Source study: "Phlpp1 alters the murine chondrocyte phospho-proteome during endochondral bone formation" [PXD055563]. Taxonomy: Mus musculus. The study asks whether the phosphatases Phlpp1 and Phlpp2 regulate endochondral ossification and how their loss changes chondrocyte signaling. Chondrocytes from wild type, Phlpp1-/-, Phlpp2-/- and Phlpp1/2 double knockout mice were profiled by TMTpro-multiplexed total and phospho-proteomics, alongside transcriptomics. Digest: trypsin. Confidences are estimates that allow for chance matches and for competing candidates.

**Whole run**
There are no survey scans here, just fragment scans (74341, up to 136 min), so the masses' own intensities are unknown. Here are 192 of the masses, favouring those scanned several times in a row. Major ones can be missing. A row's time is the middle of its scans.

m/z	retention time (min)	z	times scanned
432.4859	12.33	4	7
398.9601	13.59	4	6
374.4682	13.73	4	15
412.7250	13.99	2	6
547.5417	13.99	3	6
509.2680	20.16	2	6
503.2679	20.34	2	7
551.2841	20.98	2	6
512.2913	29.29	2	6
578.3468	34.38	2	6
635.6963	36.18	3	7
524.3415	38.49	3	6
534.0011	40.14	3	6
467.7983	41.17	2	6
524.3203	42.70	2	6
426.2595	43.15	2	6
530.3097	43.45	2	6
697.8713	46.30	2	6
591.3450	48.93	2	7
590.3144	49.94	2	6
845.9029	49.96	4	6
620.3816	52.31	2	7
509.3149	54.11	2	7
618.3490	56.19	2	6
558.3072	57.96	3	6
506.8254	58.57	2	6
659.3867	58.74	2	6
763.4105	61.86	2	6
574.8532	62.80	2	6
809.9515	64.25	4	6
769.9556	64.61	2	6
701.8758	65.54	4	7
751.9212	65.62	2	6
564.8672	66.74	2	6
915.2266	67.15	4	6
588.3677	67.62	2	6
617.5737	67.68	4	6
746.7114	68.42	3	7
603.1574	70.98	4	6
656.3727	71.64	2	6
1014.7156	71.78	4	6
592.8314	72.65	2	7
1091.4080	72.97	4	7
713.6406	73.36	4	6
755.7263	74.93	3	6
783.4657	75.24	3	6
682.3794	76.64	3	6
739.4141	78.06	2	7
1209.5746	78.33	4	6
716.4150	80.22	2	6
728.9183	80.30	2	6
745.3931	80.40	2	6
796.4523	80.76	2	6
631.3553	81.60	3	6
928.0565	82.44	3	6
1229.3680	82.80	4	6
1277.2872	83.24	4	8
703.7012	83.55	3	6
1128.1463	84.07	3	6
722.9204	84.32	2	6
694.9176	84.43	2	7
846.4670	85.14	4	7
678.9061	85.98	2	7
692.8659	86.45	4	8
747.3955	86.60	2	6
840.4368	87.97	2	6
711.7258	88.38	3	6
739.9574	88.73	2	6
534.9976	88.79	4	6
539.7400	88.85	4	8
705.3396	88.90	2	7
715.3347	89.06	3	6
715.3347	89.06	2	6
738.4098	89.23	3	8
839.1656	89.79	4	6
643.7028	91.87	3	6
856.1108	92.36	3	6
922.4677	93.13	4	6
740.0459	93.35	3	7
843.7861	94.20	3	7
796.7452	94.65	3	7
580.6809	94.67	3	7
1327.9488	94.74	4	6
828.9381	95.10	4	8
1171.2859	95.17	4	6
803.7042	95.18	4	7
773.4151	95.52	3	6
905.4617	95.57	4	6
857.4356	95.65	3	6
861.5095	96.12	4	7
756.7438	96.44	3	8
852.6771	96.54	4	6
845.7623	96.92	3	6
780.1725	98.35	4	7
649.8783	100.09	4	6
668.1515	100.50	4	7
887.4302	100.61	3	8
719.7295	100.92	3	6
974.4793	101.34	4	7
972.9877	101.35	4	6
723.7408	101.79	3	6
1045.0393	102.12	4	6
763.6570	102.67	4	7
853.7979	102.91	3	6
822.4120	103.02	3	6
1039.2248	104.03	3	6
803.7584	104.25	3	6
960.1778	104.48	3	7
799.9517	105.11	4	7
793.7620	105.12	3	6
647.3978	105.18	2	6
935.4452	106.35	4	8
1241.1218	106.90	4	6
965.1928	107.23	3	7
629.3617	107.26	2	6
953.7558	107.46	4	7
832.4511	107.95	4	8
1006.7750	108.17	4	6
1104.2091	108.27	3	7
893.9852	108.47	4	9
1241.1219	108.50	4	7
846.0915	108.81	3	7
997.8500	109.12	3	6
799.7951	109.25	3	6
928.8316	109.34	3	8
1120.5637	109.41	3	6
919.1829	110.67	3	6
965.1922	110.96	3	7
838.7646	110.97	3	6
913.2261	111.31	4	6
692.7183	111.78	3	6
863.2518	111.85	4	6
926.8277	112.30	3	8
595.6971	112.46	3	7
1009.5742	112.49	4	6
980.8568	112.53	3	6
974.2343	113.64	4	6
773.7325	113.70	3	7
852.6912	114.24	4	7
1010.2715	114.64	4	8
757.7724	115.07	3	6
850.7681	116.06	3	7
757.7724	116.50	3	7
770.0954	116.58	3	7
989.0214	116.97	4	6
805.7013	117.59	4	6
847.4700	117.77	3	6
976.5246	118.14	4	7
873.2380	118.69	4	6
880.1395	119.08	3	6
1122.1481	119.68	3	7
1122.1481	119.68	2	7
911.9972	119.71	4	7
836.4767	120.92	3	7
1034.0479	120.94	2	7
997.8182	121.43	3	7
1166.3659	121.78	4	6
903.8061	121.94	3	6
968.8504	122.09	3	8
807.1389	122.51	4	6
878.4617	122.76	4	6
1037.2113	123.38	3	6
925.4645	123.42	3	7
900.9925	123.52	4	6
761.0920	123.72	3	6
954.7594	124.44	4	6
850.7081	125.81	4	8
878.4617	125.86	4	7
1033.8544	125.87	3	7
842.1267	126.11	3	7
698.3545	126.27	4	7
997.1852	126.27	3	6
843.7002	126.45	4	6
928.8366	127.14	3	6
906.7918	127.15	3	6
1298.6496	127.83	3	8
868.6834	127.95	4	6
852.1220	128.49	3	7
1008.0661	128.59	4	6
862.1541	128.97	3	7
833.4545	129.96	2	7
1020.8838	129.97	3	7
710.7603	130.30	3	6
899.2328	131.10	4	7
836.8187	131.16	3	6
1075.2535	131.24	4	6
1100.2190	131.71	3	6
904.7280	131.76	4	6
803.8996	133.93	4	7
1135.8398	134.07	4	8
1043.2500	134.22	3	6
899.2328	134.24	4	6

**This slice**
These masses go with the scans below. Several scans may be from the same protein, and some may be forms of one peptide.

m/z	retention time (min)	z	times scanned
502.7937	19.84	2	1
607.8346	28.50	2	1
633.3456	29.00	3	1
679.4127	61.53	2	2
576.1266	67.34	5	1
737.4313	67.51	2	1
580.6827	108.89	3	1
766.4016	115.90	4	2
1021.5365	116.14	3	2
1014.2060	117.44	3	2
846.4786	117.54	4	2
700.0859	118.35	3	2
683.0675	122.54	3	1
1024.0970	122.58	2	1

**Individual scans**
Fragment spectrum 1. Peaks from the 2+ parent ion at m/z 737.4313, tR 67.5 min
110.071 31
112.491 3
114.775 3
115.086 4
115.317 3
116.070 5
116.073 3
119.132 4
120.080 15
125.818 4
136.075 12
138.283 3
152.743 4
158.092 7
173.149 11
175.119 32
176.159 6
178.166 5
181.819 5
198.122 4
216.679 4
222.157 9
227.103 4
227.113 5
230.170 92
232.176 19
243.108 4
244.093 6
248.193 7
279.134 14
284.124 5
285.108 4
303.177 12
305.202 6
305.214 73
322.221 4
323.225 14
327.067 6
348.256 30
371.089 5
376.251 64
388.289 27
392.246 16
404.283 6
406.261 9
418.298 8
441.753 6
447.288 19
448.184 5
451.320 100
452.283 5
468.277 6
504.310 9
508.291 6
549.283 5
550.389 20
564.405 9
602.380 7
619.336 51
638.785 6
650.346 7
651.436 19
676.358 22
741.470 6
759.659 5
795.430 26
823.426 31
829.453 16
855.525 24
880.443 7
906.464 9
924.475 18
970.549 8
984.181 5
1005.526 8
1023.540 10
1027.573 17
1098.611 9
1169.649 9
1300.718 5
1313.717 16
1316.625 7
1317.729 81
Peak labels:
451.320	y1 +K[TMTpro]
550.389	y2 +V
651.436	y3 +T
855.525	y5 +GF
970.549	y6 +D
1027.573	y7 +G
1098.611	y8 +A
376.251	b1 +[TMTpro]-A
447.288	b2 +A
504.310	b3 +G
619.336	b4 +D
676.358	b5 +G
823.426	b6 +F
924.475	b7 +T
1023.540	b8 +V
906.464	b7-18
1005.526	b8-18
348.256	a1
795.430	a6
244.093	AGD internal
120.080	immonium F
305.214	intact tag
Interpretation: [TMTpro]-AAGDGFTVK[TMTpro]
ID confidence: 0.99

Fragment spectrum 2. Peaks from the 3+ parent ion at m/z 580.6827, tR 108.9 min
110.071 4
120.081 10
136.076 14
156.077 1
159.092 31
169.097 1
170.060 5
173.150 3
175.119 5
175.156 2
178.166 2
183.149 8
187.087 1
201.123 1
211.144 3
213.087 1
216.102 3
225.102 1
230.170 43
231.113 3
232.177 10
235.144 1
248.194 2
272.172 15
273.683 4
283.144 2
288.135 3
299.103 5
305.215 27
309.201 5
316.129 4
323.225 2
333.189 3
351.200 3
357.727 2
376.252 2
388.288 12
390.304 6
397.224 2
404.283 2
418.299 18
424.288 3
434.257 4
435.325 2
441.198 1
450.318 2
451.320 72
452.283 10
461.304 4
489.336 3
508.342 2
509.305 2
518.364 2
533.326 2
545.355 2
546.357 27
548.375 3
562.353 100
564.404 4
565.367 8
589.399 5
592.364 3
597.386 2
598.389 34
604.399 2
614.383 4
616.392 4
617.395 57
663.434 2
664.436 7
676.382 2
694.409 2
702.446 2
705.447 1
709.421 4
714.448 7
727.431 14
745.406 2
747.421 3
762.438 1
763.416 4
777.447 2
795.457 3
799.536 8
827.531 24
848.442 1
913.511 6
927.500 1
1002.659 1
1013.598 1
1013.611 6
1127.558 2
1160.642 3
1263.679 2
Peak labels:
451.320	y1 +K[TMTpro]
598.389	y2 +F
727.431	y3 +E
913.511	y4 +W
418.299	b1 +[TMTpro]-L
546.357	b2 +Q
617.395	b3 +A
714.448	b4 +P
827.531	b5 +I
1013.611	b6 +W
709.421	y3-18
390.304	a1
518.364	a2
589.399	a3
799.536	a5
169.097	AP internal
183.149	PI-28 internal
211.144	PI internal
288.135	WE-28 internal
316.129	WE internal
397.224	PIW internal
120.081	immonium F
159.092	immonium W
305.215	intact tag
Interpretation: [TMTpro]-LQAPIWEFK[TMTpro]
ID confidence: 0.99

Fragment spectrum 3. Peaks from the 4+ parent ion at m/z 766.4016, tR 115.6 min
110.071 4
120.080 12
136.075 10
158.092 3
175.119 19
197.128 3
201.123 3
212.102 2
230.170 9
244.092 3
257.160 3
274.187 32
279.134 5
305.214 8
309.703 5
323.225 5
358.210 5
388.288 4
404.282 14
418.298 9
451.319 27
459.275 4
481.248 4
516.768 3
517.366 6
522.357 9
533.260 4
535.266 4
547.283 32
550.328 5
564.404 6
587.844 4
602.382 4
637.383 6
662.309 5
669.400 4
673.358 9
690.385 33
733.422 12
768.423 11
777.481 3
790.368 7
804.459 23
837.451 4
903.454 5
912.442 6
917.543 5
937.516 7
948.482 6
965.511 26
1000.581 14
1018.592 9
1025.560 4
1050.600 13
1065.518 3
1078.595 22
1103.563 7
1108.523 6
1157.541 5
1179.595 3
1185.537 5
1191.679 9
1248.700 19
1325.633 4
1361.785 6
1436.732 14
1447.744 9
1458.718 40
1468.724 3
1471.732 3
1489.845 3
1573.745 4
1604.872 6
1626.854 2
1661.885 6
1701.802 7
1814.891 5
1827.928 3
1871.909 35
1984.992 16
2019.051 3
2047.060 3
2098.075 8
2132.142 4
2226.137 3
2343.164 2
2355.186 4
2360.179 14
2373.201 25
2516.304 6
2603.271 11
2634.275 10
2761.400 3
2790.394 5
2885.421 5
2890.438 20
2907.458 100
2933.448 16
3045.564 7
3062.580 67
Peak labels:
175.119	y1 +R
274.187	y2 +V
547.283	y5 +SGE
662.309	y6 +D
790.368	y7 +Q
903.454	y8 +L
1103.563	y10 +SL
1436.732	y13 +GYL
1573.745	y14 +D[Cation:Na]
1701.802	y15 +Q
1814.891	y16 +I
1871.909	y17 +G
1984.992	y18 +I
2098.075	y19 +L
2226.137	y20 +Q
2373.201	y21 +F
690.385	b3 +[TMTpro]-RND
837.451	b4 +F
965.511	b5 +Q
1078.595	b6 +L
1191.679	b7 +I
1248.700	b8 +G
1361.785	b9 +I
1489.845	b10 +Q
1626.854	b11 +D[Cation:Na]
2047.060	b15
2516.304	b19
158.092	y1-17
257.160	y2-17
2355.186	y21-18
673.358	b3-17
948.482	b5-17
937.516	a5
1050.600	a6
2019.051	a15
3062.580	parent
120.080	immonium F
136.075	immonium Y
305.214	intact tag
Interpretation: [TMTpro]-RNDFQLIGIQDGYLSLLQDSGEVR with a sodium ion in place of a proton (+21.982 Da); the site is not settled
ID confidence: 0.90

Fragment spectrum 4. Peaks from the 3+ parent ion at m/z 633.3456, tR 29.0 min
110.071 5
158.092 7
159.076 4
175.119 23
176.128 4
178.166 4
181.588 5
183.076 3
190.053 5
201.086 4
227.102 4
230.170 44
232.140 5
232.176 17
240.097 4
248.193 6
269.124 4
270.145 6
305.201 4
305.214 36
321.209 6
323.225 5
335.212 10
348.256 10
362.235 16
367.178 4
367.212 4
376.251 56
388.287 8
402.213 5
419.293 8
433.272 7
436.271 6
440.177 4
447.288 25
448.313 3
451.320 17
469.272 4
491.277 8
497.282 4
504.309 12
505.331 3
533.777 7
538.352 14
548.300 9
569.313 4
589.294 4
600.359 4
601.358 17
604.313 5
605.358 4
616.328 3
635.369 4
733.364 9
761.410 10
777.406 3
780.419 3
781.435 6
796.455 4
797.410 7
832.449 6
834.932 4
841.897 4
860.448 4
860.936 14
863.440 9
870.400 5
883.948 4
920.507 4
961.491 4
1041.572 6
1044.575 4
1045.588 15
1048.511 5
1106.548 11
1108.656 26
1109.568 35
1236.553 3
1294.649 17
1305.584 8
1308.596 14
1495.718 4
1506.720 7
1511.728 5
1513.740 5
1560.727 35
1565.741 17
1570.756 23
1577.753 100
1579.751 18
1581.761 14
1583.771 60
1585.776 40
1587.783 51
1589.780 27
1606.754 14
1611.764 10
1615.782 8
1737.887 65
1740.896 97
Peak labels:
451.320	y1 +K[TMTpro]
538.352	y2 +S
781.435	y4 +EN
469.272	y5^2 +R
569.313	y7^2 +AE
376.251	b1 +[TMTpro]-A
504.309	b2 +Q
761.410	b4 +QE
832.449	b5 +A
961.491	b6 +E
635.369	y3-17
920.507	y5-17
348.256	a1
305.214	intact tag
Interpretation: [TMTpro]-AQQEAERENSK[TMTpro]
ID confidence: 0.90

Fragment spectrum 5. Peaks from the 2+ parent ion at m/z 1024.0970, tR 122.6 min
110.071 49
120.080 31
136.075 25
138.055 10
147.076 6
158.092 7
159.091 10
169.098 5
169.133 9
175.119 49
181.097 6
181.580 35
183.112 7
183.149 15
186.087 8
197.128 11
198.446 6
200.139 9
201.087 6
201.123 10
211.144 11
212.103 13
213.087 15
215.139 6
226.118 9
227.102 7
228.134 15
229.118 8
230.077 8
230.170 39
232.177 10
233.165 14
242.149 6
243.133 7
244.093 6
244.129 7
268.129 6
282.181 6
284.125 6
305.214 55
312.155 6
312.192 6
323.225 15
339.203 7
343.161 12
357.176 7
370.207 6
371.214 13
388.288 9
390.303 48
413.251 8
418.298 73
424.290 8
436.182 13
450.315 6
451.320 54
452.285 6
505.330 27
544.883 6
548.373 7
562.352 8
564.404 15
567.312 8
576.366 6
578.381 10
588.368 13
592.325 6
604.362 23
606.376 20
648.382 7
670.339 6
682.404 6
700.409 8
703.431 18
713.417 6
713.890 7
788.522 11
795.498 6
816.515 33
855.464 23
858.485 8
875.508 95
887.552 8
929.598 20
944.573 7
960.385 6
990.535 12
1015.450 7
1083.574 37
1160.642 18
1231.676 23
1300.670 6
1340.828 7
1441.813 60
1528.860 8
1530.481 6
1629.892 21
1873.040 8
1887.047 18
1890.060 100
Peak labels:
175.119	y1 +R
648.382	y5
875.508	y7 +NI
990.535	y8 +D
1160.642	y10 +GL
1231.676	y11 +A
1441.813	y13 +PI
1629.892	y15 +ST
418.298	b1 +[TMTpro]-L
505.330	b2 +S
606.376	b3 +T
703.431	b4 +P
816.515	b5 +I
887.552	b6 +A
944.573	b7 +G
158.092	y1-17
858.485	y7-17
588.368	b3-18
390.303	a1
578.381	a3
788.522	a5
242.149	IAG internal
282.181	PIA internal
312.192	TPI internal
339.203	PIAG internal
343.161	LDN internal
357.176	AGLD internal
452.285	PIAGL internal
567.312	PIAGLD internal
120.080	immonium F
305.214	intact tag
Interpretation: [TMTpro]-LSTPIAGLDNINVFLR
ID confidence: 0.99

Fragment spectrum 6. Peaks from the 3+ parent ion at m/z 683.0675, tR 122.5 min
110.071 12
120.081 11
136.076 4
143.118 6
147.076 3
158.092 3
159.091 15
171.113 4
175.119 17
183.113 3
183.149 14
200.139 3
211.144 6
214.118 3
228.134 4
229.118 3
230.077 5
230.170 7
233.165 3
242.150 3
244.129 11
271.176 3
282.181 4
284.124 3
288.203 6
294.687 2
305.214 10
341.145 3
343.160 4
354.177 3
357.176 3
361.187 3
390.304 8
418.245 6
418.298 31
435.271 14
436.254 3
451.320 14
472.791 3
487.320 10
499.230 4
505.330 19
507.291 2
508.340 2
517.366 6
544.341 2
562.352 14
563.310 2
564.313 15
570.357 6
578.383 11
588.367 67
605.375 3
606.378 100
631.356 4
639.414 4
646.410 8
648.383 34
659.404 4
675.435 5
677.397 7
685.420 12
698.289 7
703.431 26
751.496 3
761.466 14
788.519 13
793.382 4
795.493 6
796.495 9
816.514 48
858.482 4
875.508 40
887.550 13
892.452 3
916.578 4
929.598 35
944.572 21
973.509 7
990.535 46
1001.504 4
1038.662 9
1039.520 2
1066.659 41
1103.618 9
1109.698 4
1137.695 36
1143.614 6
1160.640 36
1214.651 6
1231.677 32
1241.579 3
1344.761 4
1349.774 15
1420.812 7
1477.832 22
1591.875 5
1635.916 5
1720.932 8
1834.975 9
The same neutral mass as scan 5, in a different charge state and at about the same time. The peaks in common include scan 5's b6, b7, y1, y5, y7, y8, y10 and y11.
Peak labels:
175.119	y1 +R
288.203	y2 +L
435.271	y3 +F
648.383	y5 +NV
761.466	y6 +I
875.508	y7 +N
990.535	y8 +D
1103.618	y9 +L
1160.640	y10 +G
1231.677	y11 +A
1344.761	y12 +I
418.298	b1 +[TMTpro]-L
505.330	b2 +S
606.378	b3 +T
703.431	b4 +P
816.514	b5 +I
887.550	b6 +A
944.572	b7 +G
158.092	y1-17
271.176	y2-17
418.245	y3-17
631.356	y5-17
858.482	y7-17
973.509	y8-17
1143.614	y10-17
1214.651	y11-17
487.320	b2-18
588.367	b3-18
685.420	b4-18
390.304	a1
578.383	a3
675.435	a4
788.519	a5
916.578	a7
677.397	parent-17^3
143.118	GL-28 internal
171.113	GL internal
183.149	PI-28 internal
200.139	NI-28 internal
211.144	PI internal
214.118	NV internal
228.134	NI internal
229.118	LD internal
230.077	DN internal
242.150	IAG internal
282.181	PIA internal
343.160	LDN internal
357.176	AGLD internal
361.187	NVF internal
120.081	immonium F
305.214	intact tag
Interpretation: [TMTpro]-LSTPIAGLDNINVFLR
ID confidence: 0.99

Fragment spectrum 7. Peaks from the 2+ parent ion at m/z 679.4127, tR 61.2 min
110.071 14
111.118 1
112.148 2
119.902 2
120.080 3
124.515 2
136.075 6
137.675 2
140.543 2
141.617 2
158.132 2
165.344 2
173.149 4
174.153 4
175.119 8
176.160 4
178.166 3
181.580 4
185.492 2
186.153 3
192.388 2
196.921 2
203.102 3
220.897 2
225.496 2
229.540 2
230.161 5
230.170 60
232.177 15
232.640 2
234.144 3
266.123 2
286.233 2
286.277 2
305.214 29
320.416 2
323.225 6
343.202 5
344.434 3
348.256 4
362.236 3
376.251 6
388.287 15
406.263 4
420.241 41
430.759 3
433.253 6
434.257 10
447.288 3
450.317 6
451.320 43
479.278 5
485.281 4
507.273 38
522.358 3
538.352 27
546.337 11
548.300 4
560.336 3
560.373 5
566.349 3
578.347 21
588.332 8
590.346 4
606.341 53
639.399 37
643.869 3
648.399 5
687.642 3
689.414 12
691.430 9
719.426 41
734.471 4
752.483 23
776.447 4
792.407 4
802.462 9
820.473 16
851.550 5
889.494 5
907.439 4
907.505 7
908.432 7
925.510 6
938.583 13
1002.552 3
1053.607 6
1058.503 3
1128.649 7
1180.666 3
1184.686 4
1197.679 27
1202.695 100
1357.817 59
Peak labels:
451.320	y1 +K[TMTpro]
538.352	y2 +S
639.399	y3 +T
752.483	y4 +L
851.550	y5 +V
938.583	y6 +S
420.241	b1 +[TMTpro]-D
507.273	b2 +S
606.341	b3 +V
719.426	b4 +L
820.473	b5 +T
907.505	b6 +S
734.471	y4-18
588.332	b3-18
802.462	b5-18
889.494	b6-18
479.278	a2
578.347	a3
691.430	a4
1357.817	parent
305.214	intact tag
Interpretation: [TMTpro]-DSVLTSK[TMTpro]
ID confidence: 0.99

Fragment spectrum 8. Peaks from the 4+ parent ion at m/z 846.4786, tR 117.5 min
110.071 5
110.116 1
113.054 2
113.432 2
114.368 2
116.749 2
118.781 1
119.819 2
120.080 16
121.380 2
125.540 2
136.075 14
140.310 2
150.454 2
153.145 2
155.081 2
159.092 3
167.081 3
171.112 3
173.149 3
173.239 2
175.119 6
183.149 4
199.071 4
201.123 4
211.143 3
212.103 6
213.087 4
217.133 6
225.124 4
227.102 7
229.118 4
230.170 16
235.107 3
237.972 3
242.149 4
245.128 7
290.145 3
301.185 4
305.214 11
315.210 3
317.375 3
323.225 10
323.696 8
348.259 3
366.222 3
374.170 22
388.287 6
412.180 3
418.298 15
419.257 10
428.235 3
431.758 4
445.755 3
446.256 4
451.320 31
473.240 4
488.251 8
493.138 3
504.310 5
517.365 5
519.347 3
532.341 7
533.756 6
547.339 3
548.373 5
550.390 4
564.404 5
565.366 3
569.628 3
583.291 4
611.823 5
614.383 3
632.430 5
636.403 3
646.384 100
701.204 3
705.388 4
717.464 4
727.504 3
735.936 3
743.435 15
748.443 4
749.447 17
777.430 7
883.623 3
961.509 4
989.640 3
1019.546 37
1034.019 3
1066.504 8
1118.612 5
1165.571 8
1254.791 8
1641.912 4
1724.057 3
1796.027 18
Peak labels:
451.320	y1 +K[TMTpro]
883.623	y2 +K[TMTpro]
1254.791	y5 +EEI
735.936	y7^2 +TD
1796.027	y10 +PEV
419.257	b1 +[TMTpro]-N
532.341	b2 +L
646.384	b3 +N
743.435	b4 +P
1019.546	b6 +FE
1118.612	b7 +V
374.170	PFE internal
473.240	PFEV internal
120.080	immonium F
305.214	intact tag
Interpretation: [TMTpro]-NLNPFEVLQIDPEVTDEEIK[TMTpro]K[TMTpro]
ID confidence: 0.99

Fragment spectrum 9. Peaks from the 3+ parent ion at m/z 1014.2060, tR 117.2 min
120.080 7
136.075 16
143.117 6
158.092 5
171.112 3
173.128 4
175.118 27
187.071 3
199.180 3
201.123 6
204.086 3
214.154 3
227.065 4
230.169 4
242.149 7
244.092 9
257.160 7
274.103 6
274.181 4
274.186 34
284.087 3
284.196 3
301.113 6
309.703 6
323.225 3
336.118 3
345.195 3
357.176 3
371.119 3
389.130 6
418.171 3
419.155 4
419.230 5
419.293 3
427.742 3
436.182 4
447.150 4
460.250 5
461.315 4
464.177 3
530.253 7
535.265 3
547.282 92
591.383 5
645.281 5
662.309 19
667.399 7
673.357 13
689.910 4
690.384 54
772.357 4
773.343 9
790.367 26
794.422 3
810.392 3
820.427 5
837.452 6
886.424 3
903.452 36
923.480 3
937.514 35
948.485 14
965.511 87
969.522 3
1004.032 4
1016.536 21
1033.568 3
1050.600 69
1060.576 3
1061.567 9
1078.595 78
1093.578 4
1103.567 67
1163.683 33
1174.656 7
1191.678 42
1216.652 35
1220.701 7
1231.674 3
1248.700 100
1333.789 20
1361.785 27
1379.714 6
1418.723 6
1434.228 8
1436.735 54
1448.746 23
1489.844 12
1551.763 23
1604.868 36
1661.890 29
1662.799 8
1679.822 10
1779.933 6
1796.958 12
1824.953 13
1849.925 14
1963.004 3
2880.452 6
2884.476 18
Compared with scan 3, the neutral mass is about 21.98 Da lighter. Recurring here: that scan's y1, y2, y5, y6, y7, y8, y10 and y13. Moved by the same mass: scan 3's b11 to 1604.868, y14 to 1551.763, y15 to 1679.822, y17 to 1849.925, y18 to 1963.004.
Peak labels:
175.118	y1 +R
274.186	y2 +V
460.250	y4 +GE
547.282	y5 +S
662.309	y6 +D
790.367	y7 +Q
903.452	y8 +L
1016.536	y9 +L
1103.567	y10 +S
1216.652	y11 +L
1379.714	y12 +Y
1436.735	y13 +G
1551.763	y14 +D
1679.822	y15 +Q
1849.925	y17 +GI
1963.004	y18 +I
461.315	b1 +[TMTpro]-R
690.384	b3 +ND
837.452	b4 +F
419.230	b4^2
965.511	b5 +Q
1078.595	b6 +L
1191.678	b7 +I
1248.700	b8 +G
1361.785	b9 +I
1489.844	b10 +Q
1604.868	b11 +D
1661.890	b12 +G
1824.953	b13 +Y
969.522	b14^2 +L
158.092	y1-17
257.160	y2-17
530.253	y5-17
645.281	y6-17
772.357	y7-18
773.343	y7-17
886.424	y8-17
1418.723	y13-18
1662.799	y15-17
1093.578	y20-18^2
673.357	b3-17
820.427	b4-17
948.485	b5-17
1060.576	b6-18
1061.567	b6-17
1174.656	b7-17
1231.674	b8-17
794.422	b11-17^2
1004.032	b15-18^2
937.514	a5
1050.600	a6
1163.683	a7
1220.701	a8
1333.789	a9
1796.958	a13
143.117	IG-28 internal
171.112	IG internal
173.128	LS-28 internal
187.071	GE internal
201.123	LS internal
214.154	QL-28 internal
242.149	QL internal
244.092	QD internal
274.103	SGE internal
284.196	LIG internal
301.113	QDG internal
336.118	DGY internal
357.176	IQD internal
389.130	DSGE internal
464.177	QDGY internal
120.080	immonium F
136.075	immonium Y
Interpretation: [TMTpro]-RNDFQLIGIQDGYLSLLQDSGEVR
ID confidence: 0.99

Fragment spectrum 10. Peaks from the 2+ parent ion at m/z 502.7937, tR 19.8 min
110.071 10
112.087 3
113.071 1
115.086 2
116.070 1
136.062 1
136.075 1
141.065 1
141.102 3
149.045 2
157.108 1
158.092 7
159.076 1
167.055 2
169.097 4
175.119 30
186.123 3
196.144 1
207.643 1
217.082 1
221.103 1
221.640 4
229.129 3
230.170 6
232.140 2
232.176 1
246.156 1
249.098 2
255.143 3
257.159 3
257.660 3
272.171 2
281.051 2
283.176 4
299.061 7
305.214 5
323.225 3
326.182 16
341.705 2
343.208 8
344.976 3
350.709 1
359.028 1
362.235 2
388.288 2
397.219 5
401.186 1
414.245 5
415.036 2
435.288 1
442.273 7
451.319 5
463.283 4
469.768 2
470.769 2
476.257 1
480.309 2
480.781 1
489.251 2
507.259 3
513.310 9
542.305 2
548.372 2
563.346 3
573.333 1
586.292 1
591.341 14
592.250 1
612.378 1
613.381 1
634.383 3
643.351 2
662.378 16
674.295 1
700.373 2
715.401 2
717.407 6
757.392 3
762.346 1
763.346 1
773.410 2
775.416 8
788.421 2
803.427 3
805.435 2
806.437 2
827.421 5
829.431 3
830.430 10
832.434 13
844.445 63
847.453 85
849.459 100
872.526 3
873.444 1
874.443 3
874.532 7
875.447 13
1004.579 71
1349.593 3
Peak labels:
175.119	y1 +R
246.156	y2 +A
343.208	y3 +P
414.245	y4 +A
542.305	y5 +Q
643.351	y6 +T
362.235	b1 +[TMTpro]-G
463.283	b2 +T
591.341	b3 +Q
662.378	b4 +A
157.108	y1-18
158.092	y1-17
229.129	y2-17
326.182	y3-17
397.219	y4-17
573.333	b3-18
435.288	a2
563.346	a3
634.383	a4
1004.579	parent
112.087	immonium R-17
305.214	intact tag
Interpretation: [TMTpro]-GTQAPAR
ID confidence: 0.99

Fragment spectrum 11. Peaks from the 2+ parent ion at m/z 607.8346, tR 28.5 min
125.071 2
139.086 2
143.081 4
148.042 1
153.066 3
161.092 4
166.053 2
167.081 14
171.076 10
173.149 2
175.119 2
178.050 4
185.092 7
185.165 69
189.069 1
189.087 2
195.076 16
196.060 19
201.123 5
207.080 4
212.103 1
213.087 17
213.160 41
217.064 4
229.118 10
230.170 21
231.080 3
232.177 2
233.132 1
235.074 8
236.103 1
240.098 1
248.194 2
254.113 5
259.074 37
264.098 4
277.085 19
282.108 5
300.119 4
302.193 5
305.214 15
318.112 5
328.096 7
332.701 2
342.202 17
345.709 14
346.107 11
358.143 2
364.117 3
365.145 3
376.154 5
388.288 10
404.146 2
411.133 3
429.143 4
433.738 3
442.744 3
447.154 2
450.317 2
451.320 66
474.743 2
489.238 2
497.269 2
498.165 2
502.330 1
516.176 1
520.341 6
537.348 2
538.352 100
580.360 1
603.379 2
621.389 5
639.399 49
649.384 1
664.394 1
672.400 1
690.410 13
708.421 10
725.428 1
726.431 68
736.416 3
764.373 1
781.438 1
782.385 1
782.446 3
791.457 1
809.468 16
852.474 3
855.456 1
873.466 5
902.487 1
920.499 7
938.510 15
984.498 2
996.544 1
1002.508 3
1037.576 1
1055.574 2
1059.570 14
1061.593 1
Peak labels:
451.320	y1 +K[TMTpro]
538.352	y2 +S
639.399	y3 +T
726.431	y4 +S
873.466	y5 +M[Oxidation]
1002.508	y6 +E
213.160	b2 +IV
342.202	b3 +E
489.238	b4 +M[Oxidation]
520.341	y2-18
621.389	y3-18
708.421	y4-18
809.468	y5-64
855.456	y5-18
938.510	y6-64
984.498	y6-18
1037.576	y7-64
185.165	a2
161.092	ST-28 internal
171.076	ST-18 internal
189.087	ST internal
201.123	VE-28 internal
207.080	M[Oxidation]S-28 internal
217.064	M[Oxidation]S-18 internal
229.118	VE internal
235.074	M[Oxidation]S internal
259.074	EM[Oxidation]-18 internal
277.085	EM[Oxidation] internal
346.107	EM[Oxidation]S-18 internal
358.143	VEM[Oxidation]-18 internal
364.117	EM[Oxidation]S internal
376.154	VEM[Oxidation] internal
305.214	intact tag
Interpretation: IVEM[Oxidation]STSK[TMTpro]
ID confidence: 0.99

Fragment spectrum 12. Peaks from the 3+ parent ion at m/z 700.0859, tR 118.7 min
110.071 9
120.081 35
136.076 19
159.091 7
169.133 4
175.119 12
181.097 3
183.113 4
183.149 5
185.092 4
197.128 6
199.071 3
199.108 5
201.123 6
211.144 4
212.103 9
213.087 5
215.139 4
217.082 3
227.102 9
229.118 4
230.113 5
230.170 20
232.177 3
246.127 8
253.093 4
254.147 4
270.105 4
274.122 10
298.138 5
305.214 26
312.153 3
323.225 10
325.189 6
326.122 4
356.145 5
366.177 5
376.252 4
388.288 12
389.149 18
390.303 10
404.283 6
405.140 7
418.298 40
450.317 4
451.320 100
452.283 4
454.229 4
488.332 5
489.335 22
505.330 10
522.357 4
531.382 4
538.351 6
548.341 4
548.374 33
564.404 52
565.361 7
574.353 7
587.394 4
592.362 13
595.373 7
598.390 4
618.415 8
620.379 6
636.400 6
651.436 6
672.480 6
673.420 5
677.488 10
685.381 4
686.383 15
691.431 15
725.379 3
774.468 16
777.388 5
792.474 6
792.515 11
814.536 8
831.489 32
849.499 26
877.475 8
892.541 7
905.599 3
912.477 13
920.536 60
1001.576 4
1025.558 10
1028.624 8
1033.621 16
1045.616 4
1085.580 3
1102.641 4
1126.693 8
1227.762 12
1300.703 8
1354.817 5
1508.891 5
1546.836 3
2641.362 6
Peak labels:
451.320	y1 +K[TMTpro]
564.404	y2 +L
677.488	y3 +I
792.515	y4 +D
905.599	y5 +L
418.298	b1 +[TMTpro]-I
505.330	b2 +S
592.362	b3 +S
691.431	b4 +V
792.474	b5 +T
849.499	b6 +G
920.536	b7 +A
1033.621	b8 +I
574.353	b3-18
673.420	b4-18
774.468	b5-18
831.489	b6-18
390.303	a1
892.541	a7
183.113	VT-18 internal
201.123	VT internal
212.103	TGA-18 internal
229.118	LD internal
230.113	TGA internal
246.127	IC[Carbamidomethyl]-28 internal
274.122	IC[Carbamidomethyl] internal
389.149	C[Carbamidomethyl]LD internal
305.214	intact tag
Interpretation: [TMTpro]-ISSVTGAIC[Carbamidomethyl]LDILK[TMTpro]
ID confidence: 0.99

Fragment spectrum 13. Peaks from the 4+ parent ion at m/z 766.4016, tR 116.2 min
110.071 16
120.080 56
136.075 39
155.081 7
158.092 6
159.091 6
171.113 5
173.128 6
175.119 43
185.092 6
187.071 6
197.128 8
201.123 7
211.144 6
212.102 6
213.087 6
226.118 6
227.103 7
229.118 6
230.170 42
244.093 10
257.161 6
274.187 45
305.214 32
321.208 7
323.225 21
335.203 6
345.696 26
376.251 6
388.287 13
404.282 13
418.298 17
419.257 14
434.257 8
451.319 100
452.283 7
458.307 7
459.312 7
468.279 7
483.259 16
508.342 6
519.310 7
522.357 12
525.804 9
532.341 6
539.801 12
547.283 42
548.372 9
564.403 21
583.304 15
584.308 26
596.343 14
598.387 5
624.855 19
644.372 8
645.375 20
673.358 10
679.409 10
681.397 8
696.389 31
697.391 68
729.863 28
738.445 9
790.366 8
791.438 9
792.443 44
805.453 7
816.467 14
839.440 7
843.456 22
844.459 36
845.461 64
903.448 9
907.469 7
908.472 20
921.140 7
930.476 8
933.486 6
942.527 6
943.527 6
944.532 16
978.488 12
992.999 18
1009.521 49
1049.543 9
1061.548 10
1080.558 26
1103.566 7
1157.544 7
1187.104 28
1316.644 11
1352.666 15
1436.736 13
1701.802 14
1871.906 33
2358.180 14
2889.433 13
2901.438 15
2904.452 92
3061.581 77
Same precursor as scan 3. Shared peaks include that scan's y2, y5, y7, y8, y10, y13, y15 and y17.
Peak labels:
175.119	y1 +R
274.187	y2 +V
547.283	y5 +SGE
790.366	y7 +QD
903.448	y8 +L
1103.566	y10 +SL
1436.736	y13 +GYL
1701.802	y15 +QD[Cation:Na]
1871.906	y17 +GI
992.999	y18^2 +I
1049.543	y19^2 +L
1187.104	y21^2 +FQ
345.696	b3^2 +[TMTpro]-RND
483.259	b5^2 +FQ
539.801	b6^2 +L
596.343	b7^2 +I
624.855	b8^2 +G
681.397	b9^2 +I
158.092	y1-17
257.161	y2-17
673.358	b3-17
120.080	immonium F
136.075	immonium Y
305.214	intact tag
Interpretation: [TMTpro]-RNDFQLIGIQDGYLSLLQDSGEVR + a sodium ion in place of a proton (+21.982 Da) (site open)
ID confidence: 0.90

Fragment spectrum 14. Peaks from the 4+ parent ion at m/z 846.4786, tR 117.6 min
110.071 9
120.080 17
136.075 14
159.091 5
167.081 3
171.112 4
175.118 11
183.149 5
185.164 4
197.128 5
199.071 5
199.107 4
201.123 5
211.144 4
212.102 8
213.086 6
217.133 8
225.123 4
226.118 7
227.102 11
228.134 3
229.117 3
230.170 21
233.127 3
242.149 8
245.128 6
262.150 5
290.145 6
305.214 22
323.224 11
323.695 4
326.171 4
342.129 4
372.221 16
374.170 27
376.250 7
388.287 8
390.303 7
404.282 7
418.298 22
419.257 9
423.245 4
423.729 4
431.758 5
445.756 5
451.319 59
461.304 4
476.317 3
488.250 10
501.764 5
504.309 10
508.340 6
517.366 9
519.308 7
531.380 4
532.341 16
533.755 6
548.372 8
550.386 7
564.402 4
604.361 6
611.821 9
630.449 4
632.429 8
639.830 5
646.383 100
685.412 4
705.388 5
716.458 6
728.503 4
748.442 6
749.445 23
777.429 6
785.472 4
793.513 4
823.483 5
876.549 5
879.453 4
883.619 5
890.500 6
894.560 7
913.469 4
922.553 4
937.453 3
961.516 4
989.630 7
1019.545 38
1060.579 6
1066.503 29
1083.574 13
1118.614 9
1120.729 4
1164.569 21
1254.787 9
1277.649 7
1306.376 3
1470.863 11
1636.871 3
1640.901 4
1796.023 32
Same precursor as scan 8 and at about the same time. The peaks in common include that scan's b2, b3, b6, b7, y1, y2, y5 and y10.
Peak labels:
451.319	y1 +K[TMTpro]
883.619	y2 +K[TMTpro]
1254.787	y5 +EEI
685.412	y6^2 +D
1470.863	y7 +T
785.472	y8^2 +V
1796.023	y10 +PE
419.257	b1 +[TMTpro]-N
532.341	b2 +L
646.383	b3 +N
890.500	b5 +PF
1019.545	b6 +E
1118.614	b7 +V
326.171	IDP internal
342.129	DPE internal
374.170	PFE internal
120.080	immonium F
305.214	intact tag
Interpretation: [TMTpro]-NLNPFEVLQIDPEVTDEEIK[TMTpro]K[TMTpro]
ID confidence: 0.99

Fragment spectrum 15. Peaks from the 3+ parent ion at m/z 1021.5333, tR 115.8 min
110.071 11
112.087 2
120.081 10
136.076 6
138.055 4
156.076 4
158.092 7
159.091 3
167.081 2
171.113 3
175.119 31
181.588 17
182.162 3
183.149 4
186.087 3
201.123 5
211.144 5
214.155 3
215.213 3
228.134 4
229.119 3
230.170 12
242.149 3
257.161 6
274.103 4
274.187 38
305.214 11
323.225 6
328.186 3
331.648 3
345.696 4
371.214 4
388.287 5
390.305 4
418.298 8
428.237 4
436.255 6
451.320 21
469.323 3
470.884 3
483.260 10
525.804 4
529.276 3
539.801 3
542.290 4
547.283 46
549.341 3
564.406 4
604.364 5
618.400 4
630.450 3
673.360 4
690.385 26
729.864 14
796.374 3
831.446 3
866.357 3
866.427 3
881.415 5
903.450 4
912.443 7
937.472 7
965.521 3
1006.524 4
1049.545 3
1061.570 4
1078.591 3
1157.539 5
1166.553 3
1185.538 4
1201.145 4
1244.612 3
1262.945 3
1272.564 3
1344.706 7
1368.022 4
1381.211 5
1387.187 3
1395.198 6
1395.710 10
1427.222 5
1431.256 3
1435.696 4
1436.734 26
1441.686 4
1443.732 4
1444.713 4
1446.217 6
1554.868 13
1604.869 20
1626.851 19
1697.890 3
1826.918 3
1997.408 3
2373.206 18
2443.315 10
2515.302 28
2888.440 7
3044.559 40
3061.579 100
Peak labels:
175.119	y1 +R
274.187	y2 +V
547.283	y5 +SGE
903.450	y8 +LQD
1436.734	y13
1049.545	y19^2
2373.206	y21 +FQ
1244.612	y22^2 +D
690.385	b3 +[TMTpro]-RND
345.696	b3^2
965.521	b5 +FQ
483.260	b5^2
1078.591	b6 +L
539.801	b6^2
1626.851	b11
1201.145	b18^2
1395.198	b22^2
2888.440	b23 +V
158.092	y1-17
257.161	y2-17
529.276	y5-18
673.360	b3-17
1061.570	b6-17
274.103	SGE internal
112.087	immonium R-17
120.081	immonium F
136.076	immonium Y
305.214	intact tag
1395.710	b22^2 M+1
Interpretation: [TMTpro]-RNDFQLIGIQDGYLSLLQDSGEVR and a sodium ion in place of a proton (+21.982 Da), position not fixed by the fragments
ID confidence: 0.40

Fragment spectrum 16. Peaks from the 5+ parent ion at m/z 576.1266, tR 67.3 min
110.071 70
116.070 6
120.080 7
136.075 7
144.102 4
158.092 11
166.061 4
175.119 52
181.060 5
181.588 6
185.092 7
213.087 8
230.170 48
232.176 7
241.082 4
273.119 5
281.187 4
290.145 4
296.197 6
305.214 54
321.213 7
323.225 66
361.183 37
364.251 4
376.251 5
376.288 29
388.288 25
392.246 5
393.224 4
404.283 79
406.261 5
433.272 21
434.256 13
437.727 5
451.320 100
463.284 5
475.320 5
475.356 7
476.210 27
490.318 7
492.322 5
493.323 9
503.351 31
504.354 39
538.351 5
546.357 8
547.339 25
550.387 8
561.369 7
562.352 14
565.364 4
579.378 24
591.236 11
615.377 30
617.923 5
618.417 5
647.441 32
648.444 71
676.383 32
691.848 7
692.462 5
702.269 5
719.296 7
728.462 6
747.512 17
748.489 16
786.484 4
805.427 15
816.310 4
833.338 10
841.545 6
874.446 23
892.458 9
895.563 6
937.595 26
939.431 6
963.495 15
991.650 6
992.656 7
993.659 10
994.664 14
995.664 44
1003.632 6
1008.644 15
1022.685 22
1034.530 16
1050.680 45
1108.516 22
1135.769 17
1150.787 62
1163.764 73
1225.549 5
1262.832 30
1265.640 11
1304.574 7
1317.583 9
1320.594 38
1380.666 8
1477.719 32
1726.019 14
Peak labels:
175.119	y1 +R
290.145	y2 +D
361.183	y3 +A
476.210	y4 +D
591.236	y5 +D
719.296	y6 +Q
833.338	y7 +N
1265.640	y8 +K[TMTpro]
1380.666	y9 +D
1477.719	y10 +P
158.092	y1-17
273.119	y2-17
702.269	y6-17
816.310	y7-17
110.071	immonium H
120.080	immonium F
305.214	intact tag
Interpretation: [TMTpro]-FRQLSILVHPDK[TMTpro]NQDDADR at M+1
ID confidence: 0.85

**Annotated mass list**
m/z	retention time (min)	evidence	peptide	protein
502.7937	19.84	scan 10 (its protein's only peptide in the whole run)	[TMTpro]-GTQAPAR	Slc25a25 (rests on one peptide)
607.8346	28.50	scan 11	IVEM[Oxidation]STSK[TMTpro]	Eif5a (or a close relative)
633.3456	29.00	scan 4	[TMTpro]-AQQEAERENSK[TMTpro]	Lmo7
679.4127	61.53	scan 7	[TMTpro]-DSVLTSK[TMTpro]	Dnajc8 (or a close relative)
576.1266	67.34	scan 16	[TMTpro]-FRQLSILVHPDK[TMTpro]NQDDADR at M+1	Dnajc8
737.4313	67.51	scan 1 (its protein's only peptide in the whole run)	[TMTpro]-AAGDGFTVK[TMTpro]	Atad2 (rests on one peptide)
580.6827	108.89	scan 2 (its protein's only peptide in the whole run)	[TMTpro]-LQAPIWEFK[TMTpro]	Cln5 (rests on one peptide)
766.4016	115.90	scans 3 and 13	[TMTpro]-RNDFQLIGIQDGYLSLLQDSGEVR with a sodium ion in place of a proton (+21.982 Da); the site is not settled	Eif5a
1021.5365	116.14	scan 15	[TMTpro]-RNDFQLIGIQDGYLSLLQDSGEVR with a sodium ion in place of a proton (+21.982 Da); the site is not settled (only a guess)	Eif5a, if the peptide is right
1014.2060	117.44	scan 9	[TMTpro]-RNDFQLIGIQDGYLSLLQDSGEVR	Eif5a
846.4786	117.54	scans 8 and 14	[TMTpro]-NLNPFEVLQIDPEVTDEEIK[TMTpro]K[TMTpro]	Dnajc8
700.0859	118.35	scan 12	[TMTpro]-ISSVTGAIC[Carbamidomethyl]LDILK[TMTpro]	Ube2k
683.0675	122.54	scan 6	[TMTpro]-LSTPIAGLDNINVFLR	Lmo7
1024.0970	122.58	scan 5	[TMTpro]-LSTPIAGLDNINVFLR	Lmo7

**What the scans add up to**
- Scans 3, 9, 11 and 13: 2 peptides of Eukaryotic translation initiation factor 5A-1 (Eif5a, P63242). These scans cover residues 40-47 and 86-109 of its 154 residues. 1 of the peptides could also come from a close relative. Scan 15 may belong here too.
- Scans 4, 5 and 6: 2 peptides of LIM domain only 7 (Lmo7, A0AAQ4VMW3). These scans cover residues 63-78 and 1271-1281 of its 1713 residues.
- Scans 7, 8, 14 and 16: 3 peptides of DnaJ homolog subfamily C member 8 (Dnajc8, Q6NZB0). These scans cover residues 34-40, 55-75 and 77-95 of its 253 residues. 1 of the peptides could also come from a close relative.